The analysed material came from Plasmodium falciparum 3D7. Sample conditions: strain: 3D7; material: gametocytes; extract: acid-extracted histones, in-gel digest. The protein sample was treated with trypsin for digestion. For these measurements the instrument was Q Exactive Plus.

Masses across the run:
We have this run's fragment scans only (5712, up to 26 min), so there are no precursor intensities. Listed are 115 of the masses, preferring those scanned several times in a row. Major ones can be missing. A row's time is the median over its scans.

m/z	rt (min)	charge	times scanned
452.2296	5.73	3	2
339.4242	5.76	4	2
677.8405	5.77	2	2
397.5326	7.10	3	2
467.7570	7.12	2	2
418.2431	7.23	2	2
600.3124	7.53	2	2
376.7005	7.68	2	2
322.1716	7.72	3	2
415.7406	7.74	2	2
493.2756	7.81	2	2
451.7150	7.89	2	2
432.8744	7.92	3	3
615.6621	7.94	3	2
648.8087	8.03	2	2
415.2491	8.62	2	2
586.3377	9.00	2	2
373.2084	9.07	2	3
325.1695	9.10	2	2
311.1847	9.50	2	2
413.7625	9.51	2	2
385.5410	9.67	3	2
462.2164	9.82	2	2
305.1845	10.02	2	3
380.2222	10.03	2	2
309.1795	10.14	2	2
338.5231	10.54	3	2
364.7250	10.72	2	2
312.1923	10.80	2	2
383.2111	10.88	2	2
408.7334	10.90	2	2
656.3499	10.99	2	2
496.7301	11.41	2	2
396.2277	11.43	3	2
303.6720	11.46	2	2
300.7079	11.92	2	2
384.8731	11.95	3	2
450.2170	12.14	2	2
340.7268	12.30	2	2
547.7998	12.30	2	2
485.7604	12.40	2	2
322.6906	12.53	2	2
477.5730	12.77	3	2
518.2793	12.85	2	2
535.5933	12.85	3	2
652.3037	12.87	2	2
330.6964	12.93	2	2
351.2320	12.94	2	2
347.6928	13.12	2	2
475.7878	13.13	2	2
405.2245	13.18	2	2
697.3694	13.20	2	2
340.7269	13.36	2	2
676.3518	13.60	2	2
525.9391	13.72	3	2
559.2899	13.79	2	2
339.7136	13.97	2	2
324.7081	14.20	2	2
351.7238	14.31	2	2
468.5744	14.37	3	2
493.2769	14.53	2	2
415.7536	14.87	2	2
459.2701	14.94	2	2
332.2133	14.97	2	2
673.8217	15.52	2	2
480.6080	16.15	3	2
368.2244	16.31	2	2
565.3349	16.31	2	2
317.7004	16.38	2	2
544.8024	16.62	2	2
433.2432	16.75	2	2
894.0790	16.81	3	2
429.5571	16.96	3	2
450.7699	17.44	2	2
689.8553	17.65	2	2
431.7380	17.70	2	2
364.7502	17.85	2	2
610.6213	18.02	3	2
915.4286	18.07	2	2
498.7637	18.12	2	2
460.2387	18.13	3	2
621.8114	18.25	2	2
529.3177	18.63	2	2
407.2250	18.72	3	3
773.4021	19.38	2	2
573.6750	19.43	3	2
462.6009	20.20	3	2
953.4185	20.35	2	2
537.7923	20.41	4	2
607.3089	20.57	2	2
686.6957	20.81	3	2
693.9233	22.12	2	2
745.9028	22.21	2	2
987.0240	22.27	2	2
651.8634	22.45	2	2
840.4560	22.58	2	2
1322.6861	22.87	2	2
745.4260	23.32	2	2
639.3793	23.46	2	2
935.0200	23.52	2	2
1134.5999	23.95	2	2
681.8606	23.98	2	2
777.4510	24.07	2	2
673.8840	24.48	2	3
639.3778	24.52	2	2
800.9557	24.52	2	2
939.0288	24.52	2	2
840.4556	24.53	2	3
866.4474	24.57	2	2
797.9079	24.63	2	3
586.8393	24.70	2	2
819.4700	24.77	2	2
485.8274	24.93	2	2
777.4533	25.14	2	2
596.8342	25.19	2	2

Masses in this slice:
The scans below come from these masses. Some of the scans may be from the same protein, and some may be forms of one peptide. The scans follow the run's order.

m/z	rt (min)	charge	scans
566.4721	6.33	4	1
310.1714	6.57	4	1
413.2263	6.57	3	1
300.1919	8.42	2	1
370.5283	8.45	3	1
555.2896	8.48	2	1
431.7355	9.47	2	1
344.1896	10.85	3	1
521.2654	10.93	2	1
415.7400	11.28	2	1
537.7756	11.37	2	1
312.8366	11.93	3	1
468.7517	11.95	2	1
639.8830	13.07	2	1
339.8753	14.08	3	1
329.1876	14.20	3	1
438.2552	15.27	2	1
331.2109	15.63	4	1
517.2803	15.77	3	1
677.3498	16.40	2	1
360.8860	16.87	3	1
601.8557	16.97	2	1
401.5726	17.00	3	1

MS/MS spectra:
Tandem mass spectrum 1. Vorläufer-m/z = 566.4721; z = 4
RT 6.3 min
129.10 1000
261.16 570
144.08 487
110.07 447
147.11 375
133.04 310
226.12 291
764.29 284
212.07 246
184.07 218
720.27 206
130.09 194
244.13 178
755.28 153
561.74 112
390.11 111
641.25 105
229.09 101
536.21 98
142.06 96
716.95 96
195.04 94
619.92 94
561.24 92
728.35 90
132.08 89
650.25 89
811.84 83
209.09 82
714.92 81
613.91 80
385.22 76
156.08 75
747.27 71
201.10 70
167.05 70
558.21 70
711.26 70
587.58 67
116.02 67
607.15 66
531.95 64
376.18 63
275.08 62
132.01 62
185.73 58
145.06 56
ID: NNC(+57.02)DHINNC(+57.02)NDKNNC(+57.02)DNK
Assignment confidence: near certain
Alternative assignments: none found
Assignments: 147.11 y1 | 261.16 y2 | 376.18 y3 | 536.21 y4 | 650.25 y5 | 764.29 y6 | 561.24 y9^2 | 641.25 y10^2 | 755.28 y12^2 | 811.84 y13^2 | 716.95 y17^3 | 229.09 b2 | 129.10 y1-H2O | 130.09 y1-NH3 | 244.13 y2-NH3 | 747.27 y6-NH3 | 212.07 b2-NH3 | 201.10 a2 | 275.08 NC(+57.02) internal | 390.11 NC(+57.02)D internal | 110.07 H immonium | 133.04 C(cam) immonium | 561.74 y9^2 13C

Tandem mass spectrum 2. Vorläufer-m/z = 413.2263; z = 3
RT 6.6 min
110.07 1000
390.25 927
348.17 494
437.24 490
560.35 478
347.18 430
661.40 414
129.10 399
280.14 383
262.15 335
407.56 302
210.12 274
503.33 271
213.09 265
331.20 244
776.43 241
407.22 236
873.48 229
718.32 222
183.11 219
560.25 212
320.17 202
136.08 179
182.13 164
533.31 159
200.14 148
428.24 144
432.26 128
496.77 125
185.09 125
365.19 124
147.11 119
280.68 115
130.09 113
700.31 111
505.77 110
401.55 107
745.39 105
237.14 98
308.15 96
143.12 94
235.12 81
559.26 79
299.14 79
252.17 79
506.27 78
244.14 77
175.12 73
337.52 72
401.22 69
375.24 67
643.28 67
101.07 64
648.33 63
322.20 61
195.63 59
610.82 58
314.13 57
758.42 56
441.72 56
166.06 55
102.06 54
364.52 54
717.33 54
ID: QVHPDTGISRK
Assignment confidence: near certain
Alternative assignments: none found
Assignments: 147.11 y1 | 390.25 y3 | 195.63 y3^2 | 503.33 y4 | 252.17 y4^2 | 560.35 y5 | 280.68 y5^2 | 661.40 y6 | 331.20 y6^2 | 776.43 y7 | 873.48 y8 | 437.24 y8^2 | 505.77 y9^2 | 337.52 y9^3 | 365.19 b3 | 129.10 y1-H2O | 130.09 y1-NH3 | 322.20 y6-H2O^2 | 758.42 y7-H2O | 428.24 y8-H2O^2 | 496.77 y9-H2O^2 | 210.12 b2-H2O | 347.18 b3-H2O | 348.17 b3-NH3 | 559.26 b5-H2O | 560.25 b5-NH3 | 280.14 b5-H2O^2 | 717.33 b7-H2O | 718.32 b7-NH3 | 101.07 a1 | 200.14 a2 | 407.22 parent-H2O^3 | 407.56 parent-NH3^3 | 185.09 PD-CO internal | 213.09 PD internal | 235.12 HP internal | 237.14 VH internal | 244.14 SR internal | 314.13 PDT internal | 110.07 H immonium

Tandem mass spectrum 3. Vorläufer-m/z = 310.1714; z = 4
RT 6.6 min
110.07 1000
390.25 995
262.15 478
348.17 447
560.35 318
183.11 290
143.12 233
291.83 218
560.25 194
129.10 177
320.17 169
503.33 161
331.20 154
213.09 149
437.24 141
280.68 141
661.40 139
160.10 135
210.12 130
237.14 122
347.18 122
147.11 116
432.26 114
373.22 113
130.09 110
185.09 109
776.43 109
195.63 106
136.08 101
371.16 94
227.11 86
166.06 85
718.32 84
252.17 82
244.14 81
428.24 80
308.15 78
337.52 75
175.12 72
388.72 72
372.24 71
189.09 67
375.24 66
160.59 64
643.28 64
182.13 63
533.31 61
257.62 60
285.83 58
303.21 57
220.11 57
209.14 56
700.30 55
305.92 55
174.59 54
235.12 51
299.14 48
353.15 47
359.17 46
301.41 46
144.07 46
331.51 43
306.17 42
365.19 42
The same neutral mass as scan 2, in a different charge state and at about the same time. Shared peaks include that scan's y4^2, y5, y5^2, y6, y6^2, y7, y8^2 and y9^3.
ID: QVHPDTGISRK
Assignment confidence: near certain
Alternative assignments: none found
Assignments: 147.11 y1 | 303.21 y2 | 390.25 y3 | 195.63 y3^2 | 503.33 y4 | 252.17 y4^2 | 560.35 y5 | 280.68 y5^2 | 661.40 y6 | 331.20 y6^2 | 776.43 y7 | 388.72 y7^2 | 437.24 y8^2 | 291.83 y8^3 | 337.52 y9^3 | 365.19 b3 | 129.10 y1-H2O | 130.09 y1-NH3 | 372.24 y3-H2O | 373.22 y3-NH3 | 428.24 y8-H2O^2 | 210.12 b2-H2O | 347.18 b3-H2O | 348.17 b3-NH3 | 174.59 b3-NH3^2 | 560.25 b5-NH3 | 718.32 b7-NH3 | 359.17 b7-H2O^2 | 305.92 parent-NH3^4 | 185.09 PD-CO internal | 209.14 VH-CO internal | 213.09 PD internal | 235.12 HP internal | 237.14 VH internal | 244.14 SR internal | 371.16 PDTG internal | 110.07 H immonium | 306.17 parent-NH3^4 13C

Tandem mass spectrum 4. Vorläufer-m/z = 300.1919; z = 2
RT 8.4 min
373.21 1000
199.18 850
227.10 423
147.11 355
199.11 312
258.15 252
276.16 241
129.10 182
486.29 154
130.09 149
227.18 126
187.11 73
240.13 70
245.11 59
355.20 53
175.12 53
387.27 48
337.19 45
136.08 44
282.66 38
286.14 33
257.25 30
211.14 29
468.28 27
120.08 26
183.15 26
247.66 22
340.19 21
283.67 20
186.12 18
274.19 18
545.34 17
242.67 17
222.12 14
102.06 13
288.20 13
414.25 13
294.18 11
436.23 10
ID: no peptide assigned

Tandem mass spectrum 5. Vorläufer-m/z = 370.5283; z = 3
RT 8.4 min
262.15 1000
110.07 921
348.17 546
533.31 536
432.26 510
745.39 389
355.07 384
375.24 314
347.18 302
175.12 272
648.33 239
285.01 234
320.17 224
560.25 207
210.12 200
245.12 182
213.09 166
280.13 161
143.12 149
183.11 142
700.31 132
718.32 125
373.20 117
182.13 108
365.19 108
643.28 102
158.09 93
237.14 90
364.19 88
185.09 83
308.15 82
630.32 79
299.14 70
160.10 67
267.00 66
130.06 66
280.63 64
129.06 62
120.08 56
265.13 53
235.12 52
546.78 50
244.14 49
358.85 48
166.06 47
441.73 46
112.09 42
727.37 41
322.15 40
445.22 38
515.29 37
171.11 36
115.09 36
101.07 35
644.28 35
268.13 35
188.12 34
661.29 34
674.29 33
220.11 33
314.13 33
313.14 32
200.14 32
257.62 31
Compared with scan 3, this peptide measures about 128.09 Da lighter. The peaks in common include that scan's b3. Moved by the same mass, divided by the ion's charge: that scan's y2 to 175.12 (y1 here), y3 to 262.15 (y2 here), y4 to 375.24 (y3 here), y4^2 to 188.12 (y3^2 here), y5 to 432.26 (y4 here).
ID: QVHPDTGISR
Assignment confidence: near certain
Alternative assignments: none found
Assignments: 175.12 y1 | 262.15 y2 | 375.24 y3 | 188.12 y3^2 | 432.26 y4 | 533.31 y5 | 648.33 y6 | 745.39 y7 | 373.20 y7^2 | 441.73 y8^2 | 365.19 b3 | 158.09 y1-NH3 | 244.14 y2-H2O | 245.12 y2-NH3 | 515.29 y5-H2O | 630.32 y6-H2O | 727.37 y7-H2O | 364.19 y7-H2O^2 | 210.12 b2-H2O | 347.18 b3-H2O | 348.17 b3-NH3 | 445.22 b4-NH3 | 560.25 b5-NH3 | 280.13 b5-H2O^2 | 661.29 b6-NH3 | 718.32 b7-NH3 | 101.07 a1 | 200.14 a2 | 143.12 GI-CO internal | 171.11 GI internal | 185.09 PD-CO internal | 213.09 PD internal | 235.12 HP internal | 237.14 VH internal | 314.13 PDT internal | 110.07 H immonium | 112.09 R-NH3 immonium

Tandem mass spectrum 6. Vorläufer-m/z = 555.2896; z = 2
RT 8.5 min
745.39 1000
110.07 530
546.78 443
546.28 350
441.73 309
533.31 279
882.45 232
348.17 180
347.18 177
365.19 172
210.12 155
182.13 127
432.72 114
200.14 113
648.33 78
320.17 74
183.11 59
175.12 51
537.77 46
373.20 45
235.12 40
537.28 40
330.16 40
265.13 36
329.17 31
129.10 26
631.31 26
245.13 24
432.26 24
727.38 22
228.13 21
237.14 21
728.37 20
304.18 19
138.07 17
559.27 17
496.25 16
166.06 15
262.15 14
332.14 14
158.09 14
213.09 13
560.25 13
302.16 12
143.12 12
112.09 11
The same neutral mass as scan 5, at another charge and at about the same time. The peaks in common include scan 5's y1, y2, y4, y5, y6, y7, y7^2 and y8^2.
ID: QVHPDTGISR
Assignment confidence: near certain
Alternative assignments: none found
Assignments: 175.12 y1 | 262.15 y2 | 432.26 y4 | 533.31 y5 | 648.33 y6 | 745.39 y7 | 373.20 y7^2 | 882.45 y8 | 441.73 y8^2 | 228.13 b2 | 365.19 b3 | 158.09 y1-NH3 | 245.13 y2-NH3 | 631.31 y6-NH3 | 727.38 y7-H2O | 432.72 y8-H2O^2 | 210.12 b2-H2O | 347.18 b3-H2O | 348.17 b3-NH3 | 559.27 b5-H2O | 560.25 b5-NH3 | 200.14 a2 | 546.28 parent-H2O^2 | 546.78 parent-NH3^2 | 213.09 PD internal | 235.12 HP internal | 237.14 VH internal | 110.07 H immonium | 112.09 R-NH3 immonium

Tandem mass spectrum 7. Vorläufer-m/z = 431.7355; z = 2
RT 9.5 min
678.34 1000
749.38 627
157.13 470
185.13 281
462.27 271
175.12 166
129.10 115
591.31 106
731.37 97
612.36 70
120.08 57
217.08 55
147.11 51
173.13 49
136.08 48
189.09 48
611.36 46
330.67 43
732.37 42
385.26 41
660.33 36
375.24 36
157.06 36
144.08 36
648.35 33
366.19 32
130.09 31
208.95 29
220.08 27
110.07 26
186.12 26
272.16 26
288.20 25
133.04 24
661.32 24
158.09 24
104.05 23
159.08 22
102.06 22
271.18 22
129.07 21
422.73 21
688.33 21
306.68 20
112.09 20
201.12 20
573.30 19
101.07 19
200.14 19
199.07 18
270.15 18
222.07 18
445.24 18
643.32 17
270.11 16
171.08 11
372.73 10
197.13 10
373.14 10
ID: IASESSLR
Assignment confidence: near certain
Alternative assignments: none found
Assignments: 175.12 y1 | 288.20 y2 | 375.24 y3 | 462.27 y4 | 591.31 y5 | 678.34 y6 | 749.38 y7 | 185.13 b2 | 272.16 b3 | 158.09 y1-NH3 | 271.18 y2-NH3 | 445.24 y4-NH3 | 573.30 y5-H2O | 660.33 y6-H2O | 661.32 y6-NH3 | 330.67 y6-H2O^2 | 731.37 y7-H2O | 366.19 y7-H2O^2 | 157.13 a2 | 422.73 parent-H2O^2 | 159.08 AS internal | 173.13 SL-CO internal | 189.09 SE-CO internal | 199.07 SE-H2O internal | 201.12 SL internal | 217.08 SE internal | 102.06 E immonium | 112.09 R-NH3 immonium

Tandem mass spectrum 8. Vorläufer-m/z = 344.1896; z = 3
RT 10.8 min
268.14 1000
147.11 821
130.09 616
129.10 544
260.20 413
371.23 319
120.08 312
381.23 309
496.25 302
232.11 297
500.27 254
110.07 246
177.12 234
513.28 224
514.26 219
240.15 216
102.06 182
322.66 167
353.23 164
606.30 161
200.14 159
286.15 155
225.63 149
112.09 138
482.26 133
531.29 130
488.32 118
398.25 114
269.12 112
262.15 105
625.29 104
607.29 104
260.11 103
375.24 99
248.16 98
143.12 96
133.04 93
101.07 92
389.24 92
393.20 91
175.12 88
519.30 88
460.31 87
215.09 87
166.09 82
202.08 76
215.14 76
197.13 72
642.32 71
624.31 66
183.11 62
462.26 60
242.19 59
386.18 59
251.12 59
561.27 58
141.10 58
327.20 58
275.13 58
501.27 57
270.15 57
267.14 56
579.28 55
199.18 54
ID: ERLDQELK
Assignment confidence: near certain
Alternative assignments: none found
Assignments: 147.11 y1 | 260.20 y2 | 389.24 y3 | 286.15 b2 | 514.26 b4 | 642.32 b5 | 386.18 b6^2 | 129.10 y1-H2O | 130.09 y1-NH3 | 242.19 y2-H2O | 371.23 y3-H2O | 500.27 y4-NH3 | 268.14 b2-H2O | 269.12 b2-NH3 | 381.23 b3-H2O | 496.25 b4-H2O | 624.31 b5-H2O | 625.29 b5-NH3 | 102.06 a1 | 513.28 RLDQ internal | 101.07 Q immonium | 112.09 R-NH3 immonium

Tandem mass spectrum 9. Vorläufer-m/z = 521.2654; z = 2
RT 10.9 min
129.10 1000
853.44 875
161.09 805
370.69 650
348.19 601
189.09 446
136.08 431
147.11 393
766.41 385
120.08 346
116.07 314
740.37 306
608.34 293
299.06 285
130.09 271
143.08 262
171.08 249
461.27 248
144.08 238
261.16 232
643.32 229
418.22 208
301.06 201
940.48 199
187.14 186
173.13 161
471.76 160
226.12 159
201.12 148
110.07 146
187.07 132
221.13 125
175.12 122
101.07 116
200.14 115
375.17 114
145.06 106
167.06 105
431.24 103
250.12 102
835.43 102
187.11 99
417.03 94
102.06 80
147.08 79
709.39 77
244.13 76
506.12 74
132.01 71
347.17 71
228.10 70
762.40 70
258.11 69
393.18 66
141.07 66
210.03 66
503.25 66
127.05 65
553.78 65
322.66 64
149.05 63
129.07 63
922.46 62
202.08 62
ID: TSSGTFISNK
Assignment confidence: near certain
Alternative assignments: none found
Assignments: 147.11 y1 | 261.16 y2 | 348.19 y3 | 461.27 y4 | 608.34 y5 | 709.39 y6 | 766.41 y7 | 853.44 y8 | 940.48 y9 | 189.09 b2 | 129.10 y1-H2O | 130.09 y1-NH3 | 244.13 y2-NH3 | 835.43 y8-H2O | 418.22 y8-H2O^2 | 922.46 y9-H2O | 171.08 b2-H2O | 258.11 b3-H2O | 161.09 a2 | 127.05 SG-H2O internal | 145.06 SG internal | 173.13 IS-CO internal | 201.12 IS internal | 202.08 SN internal | 393.18 SGTF internal | 120.08 F immonium

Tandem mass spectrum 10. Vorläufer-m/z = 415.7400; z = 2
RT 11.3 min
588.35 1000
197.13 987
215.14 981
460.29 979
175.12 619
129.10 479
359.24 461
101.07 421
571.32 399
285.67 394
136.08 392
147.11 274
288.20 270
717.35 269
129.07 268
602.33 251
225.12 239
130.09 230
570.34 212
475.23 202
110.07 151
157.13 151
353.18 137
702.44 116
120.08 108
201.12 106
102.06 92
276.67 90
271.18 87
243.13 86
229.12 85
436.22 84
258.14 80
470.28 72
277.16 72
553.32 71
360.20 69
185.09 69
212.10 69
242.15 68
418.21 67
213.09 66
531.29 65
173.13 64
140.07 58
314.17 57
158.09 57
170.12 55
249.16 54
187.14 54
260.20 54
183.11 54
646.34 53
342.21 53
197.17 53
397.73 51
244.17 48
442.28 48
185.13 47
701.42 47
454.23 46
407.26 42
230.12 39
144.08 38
ID: EIQTAIR
Assignment confidence: near certain
Alternative assignments: none found
Assignments: 175.12 y1 | 288.20 y2 | 359.24 y3 | 460.29 y4 | 588.35 y5 | 243.13 b2 | 158.09 y1-NH3 | 271.18 y2-NH3 | 342.21 y3-NH3 | 442.28 y4-H2O | 570.34 y5-H2O | 571.32 y5-NH3 | 285.67 y5-H2O^2 | 225.12 b2-H2O | 353.18 b3-H2O | 454.23 b4-H2O | 102.06 a1 | 215.14 a2 | 157.13 AI-CO internal | 185.13 AI internal | 212.10 QT-H2O internal | 230.12 QT internal | 242.15 IQ internal | 101.07 Q immonium

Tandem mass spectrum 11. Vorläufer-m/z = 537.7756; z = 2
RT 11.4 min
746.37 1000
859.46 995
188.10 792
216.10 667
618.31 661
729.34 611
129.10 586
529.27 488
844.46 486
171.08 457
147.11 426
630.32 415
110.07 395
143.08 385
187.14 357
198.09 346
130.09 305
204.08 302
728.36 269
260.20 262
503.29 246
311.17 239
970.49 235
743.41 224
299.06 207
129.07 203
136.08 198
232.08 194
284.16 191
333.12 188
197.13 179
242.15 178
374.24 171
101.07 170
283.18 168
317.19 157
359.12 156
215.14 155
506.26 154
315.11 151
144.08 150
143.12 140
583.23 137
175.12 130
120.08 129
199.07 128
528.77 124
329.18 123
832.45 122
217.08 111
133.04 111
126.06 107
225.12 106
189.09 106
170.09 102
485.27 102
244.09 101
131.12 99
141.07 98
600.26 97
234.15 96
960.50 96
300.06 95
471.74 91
ID: NTLQDENLK
Assignment confidence: near certain
Alternative assignments: none found
Assignments: 147.11 y1 | 260.20 y2 | 374.24 y3 | 503.29 y4 | 618.31 y5 | 746.37 y6 | 859.46 y7 | 960.50 y8 | 216.10 b2 | 329.18 b3 | 129.10 y1-H2O | 130.09 y1-NH3 | 485.27 y4-H2O | 728.36 y6-H2O | 729.34 y6-NH3 | 471.74 y8-H2O^2 | 198.09 b2-H2O | 199.07 b2-NH3 | 311.17 b3-H2O | 188.10 a2 | 528.77 parent-H2O^2 | 187.14 TL-CO internal | 197.13 TL-H2O internal | 215.14 TL internal | 242.15 LQ internal | 244.09 QD internal | 359.12 DEN internal | 101.07 Q immonium
Probable co-eluting peptide: C(+57.02)ATITPDAAR, 2+, precursor 538.26. Ions: 175.12 y1 | 232.08 b2 | 317.19 y3 | 333.12 b3 | 529.27 y5 | 630.32 y6 | 743.41 y7 | 844.46 y8

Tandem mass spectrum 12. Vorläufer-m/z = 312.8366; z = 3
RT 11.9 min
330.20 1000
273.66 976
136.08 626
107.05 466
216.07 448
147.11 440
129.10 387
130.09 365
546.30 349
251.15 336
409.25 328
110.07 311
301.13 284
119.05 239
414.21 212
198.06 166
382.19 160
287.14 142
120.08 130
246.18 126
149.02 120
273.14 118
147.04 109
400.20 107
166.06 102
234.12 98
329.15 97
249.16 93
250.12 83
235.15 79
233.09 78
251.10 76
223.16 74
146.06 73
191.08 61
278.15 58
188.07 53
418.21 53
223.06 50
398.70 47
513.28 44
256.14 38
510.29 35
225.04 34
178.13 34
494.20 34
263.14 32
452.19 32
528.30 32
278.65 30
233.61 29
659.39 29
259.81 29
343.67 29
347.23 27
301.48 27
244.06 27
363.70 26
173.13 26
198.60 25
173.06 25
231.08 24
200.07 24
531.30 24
ID: NYLHYVK
Assignment confidence: near certain
Alternative assignments: none found
Assignments: 147.11 y1 | 246.18 y2 | 409.25 y3 | 546.30 y4 | 273.66 y4^2 | 659.39 y5 | 330.20 y5^2 | 129.10 y1-H2O | 130.09 y1-NH3 | 528.30 y4-H2O | 250.12 a2 | 223.16 LH-CO internal | 235.15 YV-CO internal | 251.15 LH internal | 263.14 YV internal | 273.14 HY-CO internal | 301.13 HY internal | 400.20 HYV internal | 414.21 YLH internal | 513.28 LHYV internal | 110.07 H immonium | 136.08 Y immonium

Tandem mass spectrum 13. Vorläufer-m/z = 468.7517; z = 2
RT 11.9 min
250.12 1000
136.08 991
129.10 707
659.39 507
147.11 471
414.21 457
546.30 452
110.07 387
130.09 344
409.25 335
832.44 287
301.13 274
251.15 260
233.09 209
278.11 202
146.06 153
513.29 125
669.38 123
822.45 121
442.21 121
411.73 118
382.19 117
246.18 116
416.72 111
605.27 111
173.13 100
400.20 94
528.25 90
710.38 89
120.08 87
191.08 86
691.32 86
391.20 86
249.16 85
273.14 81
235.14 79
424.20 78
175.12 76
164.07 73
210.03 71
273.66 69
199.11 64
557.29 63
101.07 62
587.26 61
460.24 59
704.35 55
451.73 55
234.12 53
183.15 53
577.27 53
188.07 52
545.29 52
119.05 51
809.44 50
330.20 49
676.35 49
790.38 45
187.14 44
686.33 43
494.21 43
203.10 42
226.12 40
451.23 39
Same neutral mass as scan 12, at another charge and at about the same time. Recurring here: that scan's y1, y2, y3, y4, y4^2, y5 and y5^2.
ID: NYLHYVK
Assignment confidence: near certain
Alternative assignments: none found
Assignments: 147.11 y1 | 246.18 y2 | 409.25 y3 | 546.30 y4 | 273.66 y4^2 | 659.39 y5 | 330.20 y5^2 | 822.45 y6 | 411.73 y6^2 | 278.11 b2 | 391.20 b3 | 691.32 b5 | 790.38 b6 | 129.10 y1-H2O | 130.09 y1-NH3 | 250.12 a2 | 460.24 parent-NH3^2 | 251.15 LH internal | 273.14 HY-CO internal | 301.13 HY internal | 400.20 HYV internal | 414.21 YLH internal | 513.29 LHYV internal | 577.27 YLHY internal | 110.07 H immonium | 136.08 Y immonium

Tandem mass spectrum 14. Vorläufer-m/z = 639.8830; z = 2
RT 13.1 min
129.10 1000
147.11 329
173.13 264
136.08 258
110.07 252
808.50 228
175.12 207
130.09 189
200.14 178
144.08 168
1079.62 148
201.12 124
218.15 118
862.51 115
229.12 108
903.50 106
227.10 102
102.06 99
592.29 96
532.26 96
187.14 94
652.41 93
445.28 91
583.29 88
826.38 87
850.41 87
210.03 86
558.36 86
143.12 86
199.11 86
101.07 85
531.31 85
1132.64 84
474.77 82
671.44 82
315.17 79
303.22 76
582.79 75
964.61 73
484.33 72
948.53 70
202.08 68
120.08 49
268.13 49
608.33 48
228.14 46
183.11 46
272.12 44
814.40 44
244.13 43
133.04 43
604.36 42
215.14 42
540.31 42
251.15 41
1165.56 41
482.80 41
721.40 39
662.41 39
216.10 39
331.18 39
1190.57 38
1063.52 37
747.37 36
ID: AKDGVHIINLAK
Assignment confidence: near certain
Alternative assignments: none found
Assignments: 147.11 y1 | 218.15 y2 | 445.28 y4 | 558.36 y5 | 671.44 y6 | 808.50 y7 | 964.61 y9 | 482.80 y9^2 | 1079.62 y10 | 540.31 y10^2 | 604.36 y11^2 | 200.14 b2 | 315.17 b3 | 721.40 b7 | 948.53 b9 | 474.77 b9^2 | 531.31 b10^2 | 1132.64 b11 | 129.10 y1-H2O | 130.09 y1-NH3 | 201.12 y2-NH3 | 183.11 b2-NH3 | 272.12 DGV internal | 110.07 H immonium

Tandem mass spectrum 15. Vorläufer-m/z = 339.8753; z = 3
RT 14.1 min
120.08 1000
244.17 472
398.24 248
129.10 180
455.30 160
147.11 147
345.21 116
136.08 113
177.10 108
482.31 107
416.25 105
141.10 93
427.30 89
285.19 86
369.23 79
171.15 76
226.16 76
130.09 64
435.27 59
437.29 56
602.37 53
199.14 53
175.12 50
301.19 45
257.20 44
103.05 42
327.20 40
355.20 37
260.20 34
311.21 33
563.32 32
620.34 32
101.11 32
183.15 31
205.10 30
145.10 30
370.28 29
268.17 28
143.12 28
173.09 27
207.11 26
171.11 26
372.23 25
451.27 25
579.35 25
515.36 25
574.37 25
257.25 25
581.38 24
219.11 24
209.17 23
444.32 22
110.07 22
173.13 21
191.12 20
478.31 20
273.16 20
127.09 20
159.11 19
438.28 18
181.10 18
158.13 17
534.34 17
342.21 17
ID: KVGLGFATPK
Assignment confidence: near certain
Alternative assignments: none found
Assignments: 147.11 y1 | 244.17 y2 | 345.21 y3 | 416.25 y4 | 563.32 y5 | 620.34 y6 | 285.19 b3 | 455.30 b5 | 602.37 b6 | 129.10 y1-H2O | 130.09 y1-NH3 | 226.16 y2-H2O | 327.20 y3-H2O | 398.24 y4-H2O | 273.16 y5-H2O^2 | 268.17 b3-NH3 | 437.29 b5-H2O | 101.11 a1 | 257.20 a3 | 427.30 a5 | 574.37 a6 | 143.12 GL-CO internal | 145.10 AT-CO internal | 171.11 GL internal | 173.09 AT internal | 177.10 GF-CO internal | 191.12 FA-CO internal | 205.10 GF internal | 219.11 FA internal | 120.08 F immonium

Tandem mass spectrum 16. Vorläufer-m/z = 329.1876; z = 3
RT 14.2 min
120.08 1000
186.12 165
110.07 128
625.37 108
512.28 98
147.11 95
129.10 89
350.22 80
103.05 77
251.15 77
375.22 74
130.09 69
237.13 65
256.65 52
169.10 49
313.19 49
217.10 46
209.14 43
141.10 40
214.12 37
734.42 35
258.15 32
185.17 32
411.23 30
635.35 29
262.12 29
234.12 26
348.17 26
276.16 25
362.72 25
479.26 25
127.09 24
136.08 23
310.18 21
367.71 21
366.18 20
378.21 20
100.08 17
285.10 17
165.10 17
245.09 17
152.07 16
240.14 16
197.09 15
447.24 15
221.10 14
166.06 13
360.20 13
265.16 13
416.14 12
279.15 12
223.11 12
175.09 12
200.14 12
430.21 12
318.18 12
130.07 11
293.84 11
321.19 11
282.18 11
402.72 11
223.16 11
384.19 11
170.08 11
ID: FNVLHVEK
Assignment confidence: near certain
Alternative assignments: none found
Assignments: 147.11 y1 | 276.16 y2 | 375.22 y3 | 512.28 y4 | 256.65 y4^2 | 625.37 y5 | 313.19 y5^2 | 362.72 y6^2 | 262.12 b2 | 129.10 y1-H2O | 130.09 y1-NH3 | 258.15 y2-H2O | 130.07 y2-NH3^2 | 411.23 y7-NH3^2 | 245.09 b2-NH3 | 234.12 a2 | 186.12 NV-CO internal | 209.14 HV-CO internal | 214.12 NV internal | 223.16 LH-CO internal | 237.13 HV internal | 251.15 LH internal | 348.17 HVE-H2O internal | 350.22 VLH internal | 366.18 HVE internal | 479.26 LHVE internal | 110.07 H immonium | 120.08 F immonium

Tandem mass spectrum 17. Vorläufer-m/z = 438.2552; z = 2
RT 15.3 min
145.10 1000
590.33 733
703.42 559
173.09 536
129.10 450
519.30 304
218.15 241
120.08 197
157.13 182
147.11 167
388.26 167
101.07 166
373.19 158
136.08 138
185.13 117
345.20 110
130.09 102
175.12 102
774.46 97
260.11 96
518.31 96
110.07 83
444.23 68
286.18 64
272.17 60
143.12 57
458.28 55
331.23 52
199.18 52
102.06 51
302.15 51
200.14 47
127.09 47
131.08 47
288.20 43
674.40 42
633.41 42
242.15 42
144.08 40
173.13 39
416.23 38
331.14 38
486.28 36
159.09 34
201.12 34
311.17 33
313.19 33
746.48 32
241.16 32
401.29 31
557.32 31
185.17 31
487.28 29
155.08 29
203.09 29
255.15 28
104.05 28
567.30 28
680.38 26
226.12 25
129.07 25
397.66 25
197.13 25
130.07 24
ID: TAIAMGIAK
Assignment confidence: near certain
Alternative assignments: none found
Assignments: 147.11 y1 | 218.15 y2 | 331.23 y3 | 388.26 y4 | 519.30 y5 | 590.33 y6 | 703.42 y7 | 774.46 y8 | 173.09 b2 | 286.18 b3 | 129.10 y1-H2O | 130.09 y1-NH3 | 200.14 y2-H2O | 201.12 y2-NH3 | 155.08 b2-H2O | 145.10 a2 | 157.13 AI-CO internal | 185.13 AI internal | 203.09 AM internal | 242.15 GIA internal | 260.11 AMG internal | 302.15 MGI internal | 373.19 IAMG internal | 104.05 M immonium

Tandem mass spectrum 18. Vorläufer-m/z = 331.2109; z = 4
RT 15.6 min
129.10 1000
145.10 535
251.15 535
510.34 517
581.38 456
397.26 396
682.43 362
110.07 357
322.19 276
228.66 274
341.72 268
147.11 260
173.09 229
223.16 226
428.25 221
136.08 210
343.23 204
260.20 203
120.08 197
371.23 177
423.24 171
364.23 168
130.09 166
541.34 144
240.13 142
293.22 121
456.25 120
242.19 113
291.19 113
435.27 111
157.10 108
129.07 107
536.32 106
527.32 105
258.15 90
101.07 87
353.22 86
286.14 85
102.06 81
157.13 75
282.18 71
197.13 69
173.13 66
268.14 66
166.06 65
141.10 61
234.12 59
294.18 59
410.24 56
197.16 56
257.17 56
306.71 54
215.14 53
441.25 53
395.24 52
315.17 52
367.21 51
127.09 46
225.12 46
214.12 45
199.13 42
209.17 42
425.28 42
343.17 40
ID: LKELGVTAIHIK
Assignment confidence: near certain
Alternative assignments: none found
Assignments: 147.11 y1 | 260.20 y2 | 397.26 y3 | 199.13 y3^2 | 510.34 y4 | 581.38 y5 | 291.19 y5^2 | 682.43 y6 | 341.72 y6^2 | 242.19 b2 | 371.23 b3 | 541.34 b5 | 129.10 y1-H2O | 130.09 y1-NH3 | 353.22 b3-H2O | 343.23 a3 | 240.13 GVT-H2O internal | 258.15 GVT internal | 322.19 AIH internal | 364.23 IHI internal | 423.24 TAIH internal | 428.25 KELG internal | 435.27 AIHI internal | 102.06 E immonium | 110.07 H immonium

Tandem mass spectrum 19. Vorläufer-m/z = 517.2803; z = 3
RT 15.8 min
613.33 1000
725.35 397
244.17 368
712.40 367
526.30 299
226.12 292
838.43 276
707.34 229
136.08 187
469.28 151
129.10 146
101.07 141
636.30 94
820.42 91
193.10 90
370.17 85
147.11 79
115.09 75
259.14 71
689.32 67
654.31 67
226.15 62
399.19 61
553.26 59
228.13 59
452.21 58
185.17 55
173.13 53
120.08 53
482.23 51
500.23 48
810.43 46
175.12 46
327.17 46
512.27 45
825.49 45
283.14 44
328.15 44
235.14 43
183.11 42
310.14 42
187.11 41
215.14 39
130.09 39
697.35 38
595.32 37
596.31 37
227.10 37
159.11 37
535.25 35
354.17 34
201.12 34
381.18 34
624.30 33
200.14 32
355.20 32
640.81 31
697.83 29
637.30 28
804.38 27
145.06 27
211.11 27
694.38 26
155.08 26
ID: TPQPETAIVSGPQPK
Assignment confidence: near certain
Alternative assignments: none found
Assignments: 147.11 y1 | 244.17 y2 | 469.28 y4 | 235.14 y4^2 | 526.30 y5 | 613.33 y6 | 712.40 y7 | 825.49 y8 | 327.17 b3 | 553.26 b5 | 654.31 b6 | 725.35 b7 | 838.43 b8 | 129.10 y1-H2O | 130.09 y1-NH3 | 226.15 y2-H2O | 355.20 y3-NH3 | 595.32 y6-H2O | 694.38 y7-H2O | 310.14 b3-NH3 | 535.25 b5-H2O | 636.30 b6-H2O | 707.34 b7-H2O | 820.42 b8-H2O | 697.35 a7 | 810.43 a8 | 145.06 SG internal | 155.08 GP internal | 159.11 VS-CO internal | 187.11 VS internal | 226.12 PQ internal | 227.10 PE internal | 283.14 GPQ internal | 328.15 PET internal | 370.17 SGPQ internal | 399.19 PETA internal | 452.21 PQPE internal | 512.27 PETAI internal | 624.30 PQPETA internal | 101.07 Q immonium

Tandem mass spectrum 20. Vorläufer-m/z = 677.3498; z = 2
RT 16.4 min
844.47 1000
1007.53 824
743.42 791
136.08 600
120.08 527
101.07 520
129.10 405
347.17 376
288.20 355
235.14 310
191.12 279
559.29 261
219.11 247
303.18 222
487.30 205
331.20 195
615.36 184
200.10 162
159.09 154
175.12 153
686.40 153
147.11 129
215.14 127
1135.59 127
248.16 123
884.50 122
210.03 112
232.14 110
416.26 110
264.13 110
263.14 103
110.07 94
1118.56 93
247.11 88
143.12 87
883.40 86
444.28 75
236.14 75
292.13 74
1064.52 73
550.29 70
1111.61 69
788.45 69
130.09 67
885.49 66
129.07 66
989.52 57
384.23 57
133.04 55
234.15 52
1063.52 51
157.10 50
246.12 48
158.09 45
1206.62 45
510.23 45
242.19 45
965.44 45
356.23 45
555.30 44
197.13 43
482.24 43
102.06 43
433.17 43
ID: FAQYTGAQAIAGR
Assignment confidence: near certain
Alternative assignments: none found
Assignments: 175.12 y1 | 232.14 y2 | 303.18 y3 | 416.26 y4 | 487.30 y5 | 615.36 y6 | 686.40 y7 | 743.42 y8 | 844.47 y9 | 1007.53 y10 | 1135.59 y11 | 1206.62 y12 | 219.11 b2 | 347.17 b3 | 510.23 b4 | 158.09 y1-NH3 | 989.52 y10-H2O | 1118.56 y11-NH3 | 559.29 y11-H2O^2 | 191.12 a2 | 482.24 a4 | 129.07 GA internal | 200.10 AQ internal | 264.13 QY-CO internal | 292.13 QY internal | 384.23 AQAI internal | 101.07 Q immonium | 120.08 F immonium | 136.08 Y immonium

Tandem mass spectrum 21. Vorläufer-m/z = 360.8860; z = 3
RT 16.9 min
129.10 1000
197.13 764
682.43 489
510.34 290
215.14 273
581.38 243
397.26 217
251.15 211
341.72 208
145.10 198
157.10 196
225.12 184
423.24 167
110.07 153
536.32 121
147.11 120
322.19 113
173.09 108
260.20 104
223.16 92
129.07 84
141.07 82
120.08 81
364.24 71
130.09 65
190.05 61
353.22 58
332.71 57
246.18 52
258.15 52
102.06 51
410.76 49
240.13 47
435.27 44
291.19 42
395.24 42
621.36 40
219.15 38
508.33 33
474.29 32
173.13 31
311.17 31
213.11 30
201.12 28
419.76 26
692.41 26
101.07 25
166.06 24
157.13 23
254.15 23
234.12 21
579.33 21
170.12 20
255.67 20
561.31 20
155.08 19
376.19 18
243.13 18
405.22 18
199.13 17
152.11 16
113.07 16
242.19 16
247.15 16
Relative to scan 18, this peptide measures about 241.18 Da lighter. The peaks in common include scan 18's y2, y3, y3^2, y4, y5, y5^2, y6 and y6^2.
ID: ELGVTAIHIK
Assignment confidence: near certain
Alternative assignments: none found
Assignments: 147.11 y1 | 260.20 y2 | 397.26 y3 | 199.13 y3^2 | 510.34 y4 | 255.67 y4^2 | 581.38 y5 | 291.19 y5^2 | 682.43 y6 | 341.72 y6^2 | 419.76 y8^2 | 243.13 b2 | 129.10 y1-H2O | 130.09 y1-NH3 | 242.19 y2-H2O | 332.71 y6-H2O^2 | 410.76 y8-H2O^2 | 225.12 b2-H2O | 102.06 a1 | 215.14 a2 | 240.13 GVT-H2O internal | 258.15 GVT internal | 322.19 AIH internal | 364.24 IHI internal | 423.24 TAIH internal | 435.27 AIHI internal | 110.07 H immonium

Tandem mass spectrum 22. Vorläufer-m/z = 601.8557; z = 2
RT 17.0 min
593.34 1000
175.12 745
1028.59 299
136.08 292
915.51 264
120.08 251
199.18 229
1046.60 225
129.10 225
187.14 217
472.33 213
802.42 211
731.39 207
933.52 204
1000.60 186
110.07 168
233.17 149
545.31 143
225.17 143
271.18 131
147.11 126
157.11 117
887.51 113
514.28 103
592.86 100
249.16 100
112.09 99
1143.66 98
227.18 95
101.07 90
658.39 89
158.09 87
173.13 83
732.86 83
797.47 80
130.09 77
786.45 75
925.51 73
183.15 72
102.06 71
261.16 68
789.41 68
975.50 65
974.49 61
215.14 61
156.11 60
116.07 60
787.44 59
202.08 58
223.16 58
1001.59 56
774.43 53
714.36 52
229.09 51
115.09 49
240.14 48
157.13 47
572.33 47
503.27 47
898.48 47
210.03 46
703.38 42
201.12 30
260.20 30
ID: RIFQGEALLR
Assignment confidence: near certain
Alternative assignments: none found
Assignments: 175.12 y1 | 472.33 y4 | 658.39 y6 | 786.45 y7 | 933.52 y8 | 1046.60 y9 | 731.39 b6 | 802.42 b7 | 915.51 b8 | 1028.59 b9 | 157.11 y1-H2O | 158.09 y1-NH3 | 271.18 y2-NH3 | 714.36 b6-NH3 | 898.48 b8-NH3 | 774.43 a7 | 887.51 a8 | 1000.60 a9 | 593.34 parent-NH3^2 | 199.18 LL-CO internal | 227.18 LL internal | 233.17 IF-CO internal | 261.16 IF internal | 101.07 Q immonium | 102.06 E immonium | 112.09 R-NH3 immonium | 120.08 F immonium

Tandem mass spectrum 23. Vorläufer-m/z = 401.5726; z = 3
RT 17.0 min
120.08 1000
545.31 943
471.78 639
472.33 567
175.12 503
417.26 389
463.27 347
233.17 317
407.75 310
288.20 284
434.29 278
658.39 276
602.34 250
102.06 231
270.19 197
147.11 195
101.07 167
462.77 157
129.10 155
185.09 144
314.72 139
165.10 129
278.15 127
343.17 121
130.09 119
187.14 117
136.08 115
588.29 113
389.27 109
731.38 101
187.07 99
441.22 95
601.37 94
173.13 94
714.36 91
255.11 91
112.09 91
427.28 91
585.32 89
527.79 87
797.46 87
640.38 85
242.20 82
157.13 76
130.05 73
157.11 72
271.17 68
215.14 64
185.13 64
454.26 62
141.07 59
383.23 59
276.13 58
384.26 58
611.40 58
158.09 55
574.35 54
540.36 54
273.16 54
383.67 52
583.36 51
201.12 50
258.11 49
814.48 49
Same neutral mass as scan 22, in a different charge state and at about the same time. Recurring here: scan 22's b6, y1, y4 and y6.
ID: RIFQGEALLR
Assignment confidence: near certain
Alternative assignments: none found
Assignments: 175.12 y1 | 288.20 y2 | 472.33 y4 | 601.37 y5 | 658.39 y6 | 270.19 b2 | 417.26 b3 | 273.16 b4^2 | 602.34 b5 | 731.38 b6 | 157.11 y1-H2O | 158.09 y1-NH3 | 271.17 y2-NH3 | 384.26 y3-NH3 | 583.36 y5-H2O | 640.38 y6-H2O | 585.32 b5-NH3 | 714.36 b6-NH3 | 242.20 a2 | 389.27 a3 | 574.35 a5 | 157.13 AL-CO internal | 185.13 AL internal | 187.07 GE internal | 258.11 GEA internal | 276.13 FQ internal | 101.07 Q immonium | 102.06 E immonium | 112.09 R-NH3 immonium | 120.08 F immonium

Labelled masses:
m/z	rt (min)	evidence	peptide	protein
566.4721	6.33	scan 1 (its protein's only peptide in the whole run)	NNC(+57.02)DHINNC(+57.02)NDKNNC(+57.02)DNK	Protein phosphatase PPM11, putative (Q8I5V9) (rests on one peptide)
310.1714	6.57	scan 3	QVHPDTGISRK	Histone H2B (Q8IIV1)
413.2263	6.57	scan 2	QVHPDTGISRK	Histone H2B (Q8IIV1)
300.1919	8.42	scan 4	no label	-
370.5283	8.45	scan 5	QVHPDTGISR	Histone H2B (Q8IIV1)
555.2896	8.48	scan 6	QVHPDTGISR	Histone H2B (Q8IIV1)
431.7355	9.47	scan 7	IASESSLR	RuvB-like helicase (Q8ID85)
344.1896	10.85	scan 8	ERLDQELK	40S ribosomal protein S9, putative (Q8I3R0)
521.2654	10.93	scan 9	TSSGTFISNK	Proteasome subunit beta type-6, putative (Q8I0U7)
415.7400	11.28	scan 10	EIQTAIR	Histone H2B (Q8IIV1)
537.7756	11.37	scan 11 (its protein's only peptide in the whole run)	NTLQDENLK	Heat shock 70 kDa protein (K7NTP5) (rests on one peptide)
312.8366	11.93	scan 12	NYLHYVK	40S ribosomal protein S11, putative (O77381)
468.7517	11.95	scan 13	NYLHYVK	40S ribosomal protein S11, putative (O77381)
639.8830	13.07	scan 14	AKDGVHIINLAK	RPS2
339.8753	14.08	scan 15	KVGLGFATPK	40S ribosomal protein S11, putative (O77381)
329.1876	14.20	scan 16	FNVLHVEK	40S ribosomal protein S11, putative (O77381)
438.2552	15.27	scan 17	TAIAMGIAK	RuvB-like helicase (Q8ID85)
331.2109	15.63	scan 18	LKELGVTAIHIK	40S ribosomal protein S11 (A0A5K1K925)
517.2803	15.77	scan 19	TPQPETAIVSGPQPK	40S ribosomal protein S11 (A0A5K1K925)
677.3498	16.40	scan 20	FAQYTGAQAIAGR	RPS2
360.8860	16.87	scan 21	ELGVTAIHIK	40S ribosomal protein S11 (A0A5K1K925)
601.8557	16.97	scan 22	RIFQGEALLR	40S ribosomal protein S9, putative (Q8I3R0)
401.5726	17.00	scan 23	RIFQGEALLR	40S ribosomal protein S9, putative (Q8I3R0)

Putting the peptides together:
- Scans 2, 3, 5, 6 and 10: 3 peptides of Histone H2B (PF3D7_1105100, Q8IIV1). These scans cover residues 40-50 and 86-92 of its 117 residues.
- Scans 7 and 17: 2 peptides of RuvB-like helicase (PF3D7_1362200, Q8ID85). These scans cover residues 77-85 and 390-397 of its 483 residues.
- Scans 8, 22 and 23: 2 peptides of 40S ribosomal protein S9, putative (PF3D7_0520000, Q8I3R0). These scans cover residues 22-29 and 69-78 of its 189 residues.
- Scans 12, 13, 15 and 16: 3 peptides of 40S ribosomal protein S11, putative (PF3D7_0317600, O77381). These scans cover residues 40-49, 92-98 and 140-147 of its 161 residues.
- Scans 14 and 20: 2 peptides of Small ribosomal subunit protein uS2 (RPS2, Q8IJD4). These scans cover residues 41-52 and 89-101 of its 263 residues.
- Scans 18, 19 and 21: 3 peptides of 40S ribosomal protein S11 (PF3D7_0516200, A0A5K1K925). These scans cover residues 8-22 and 85-96 of its 151 residues.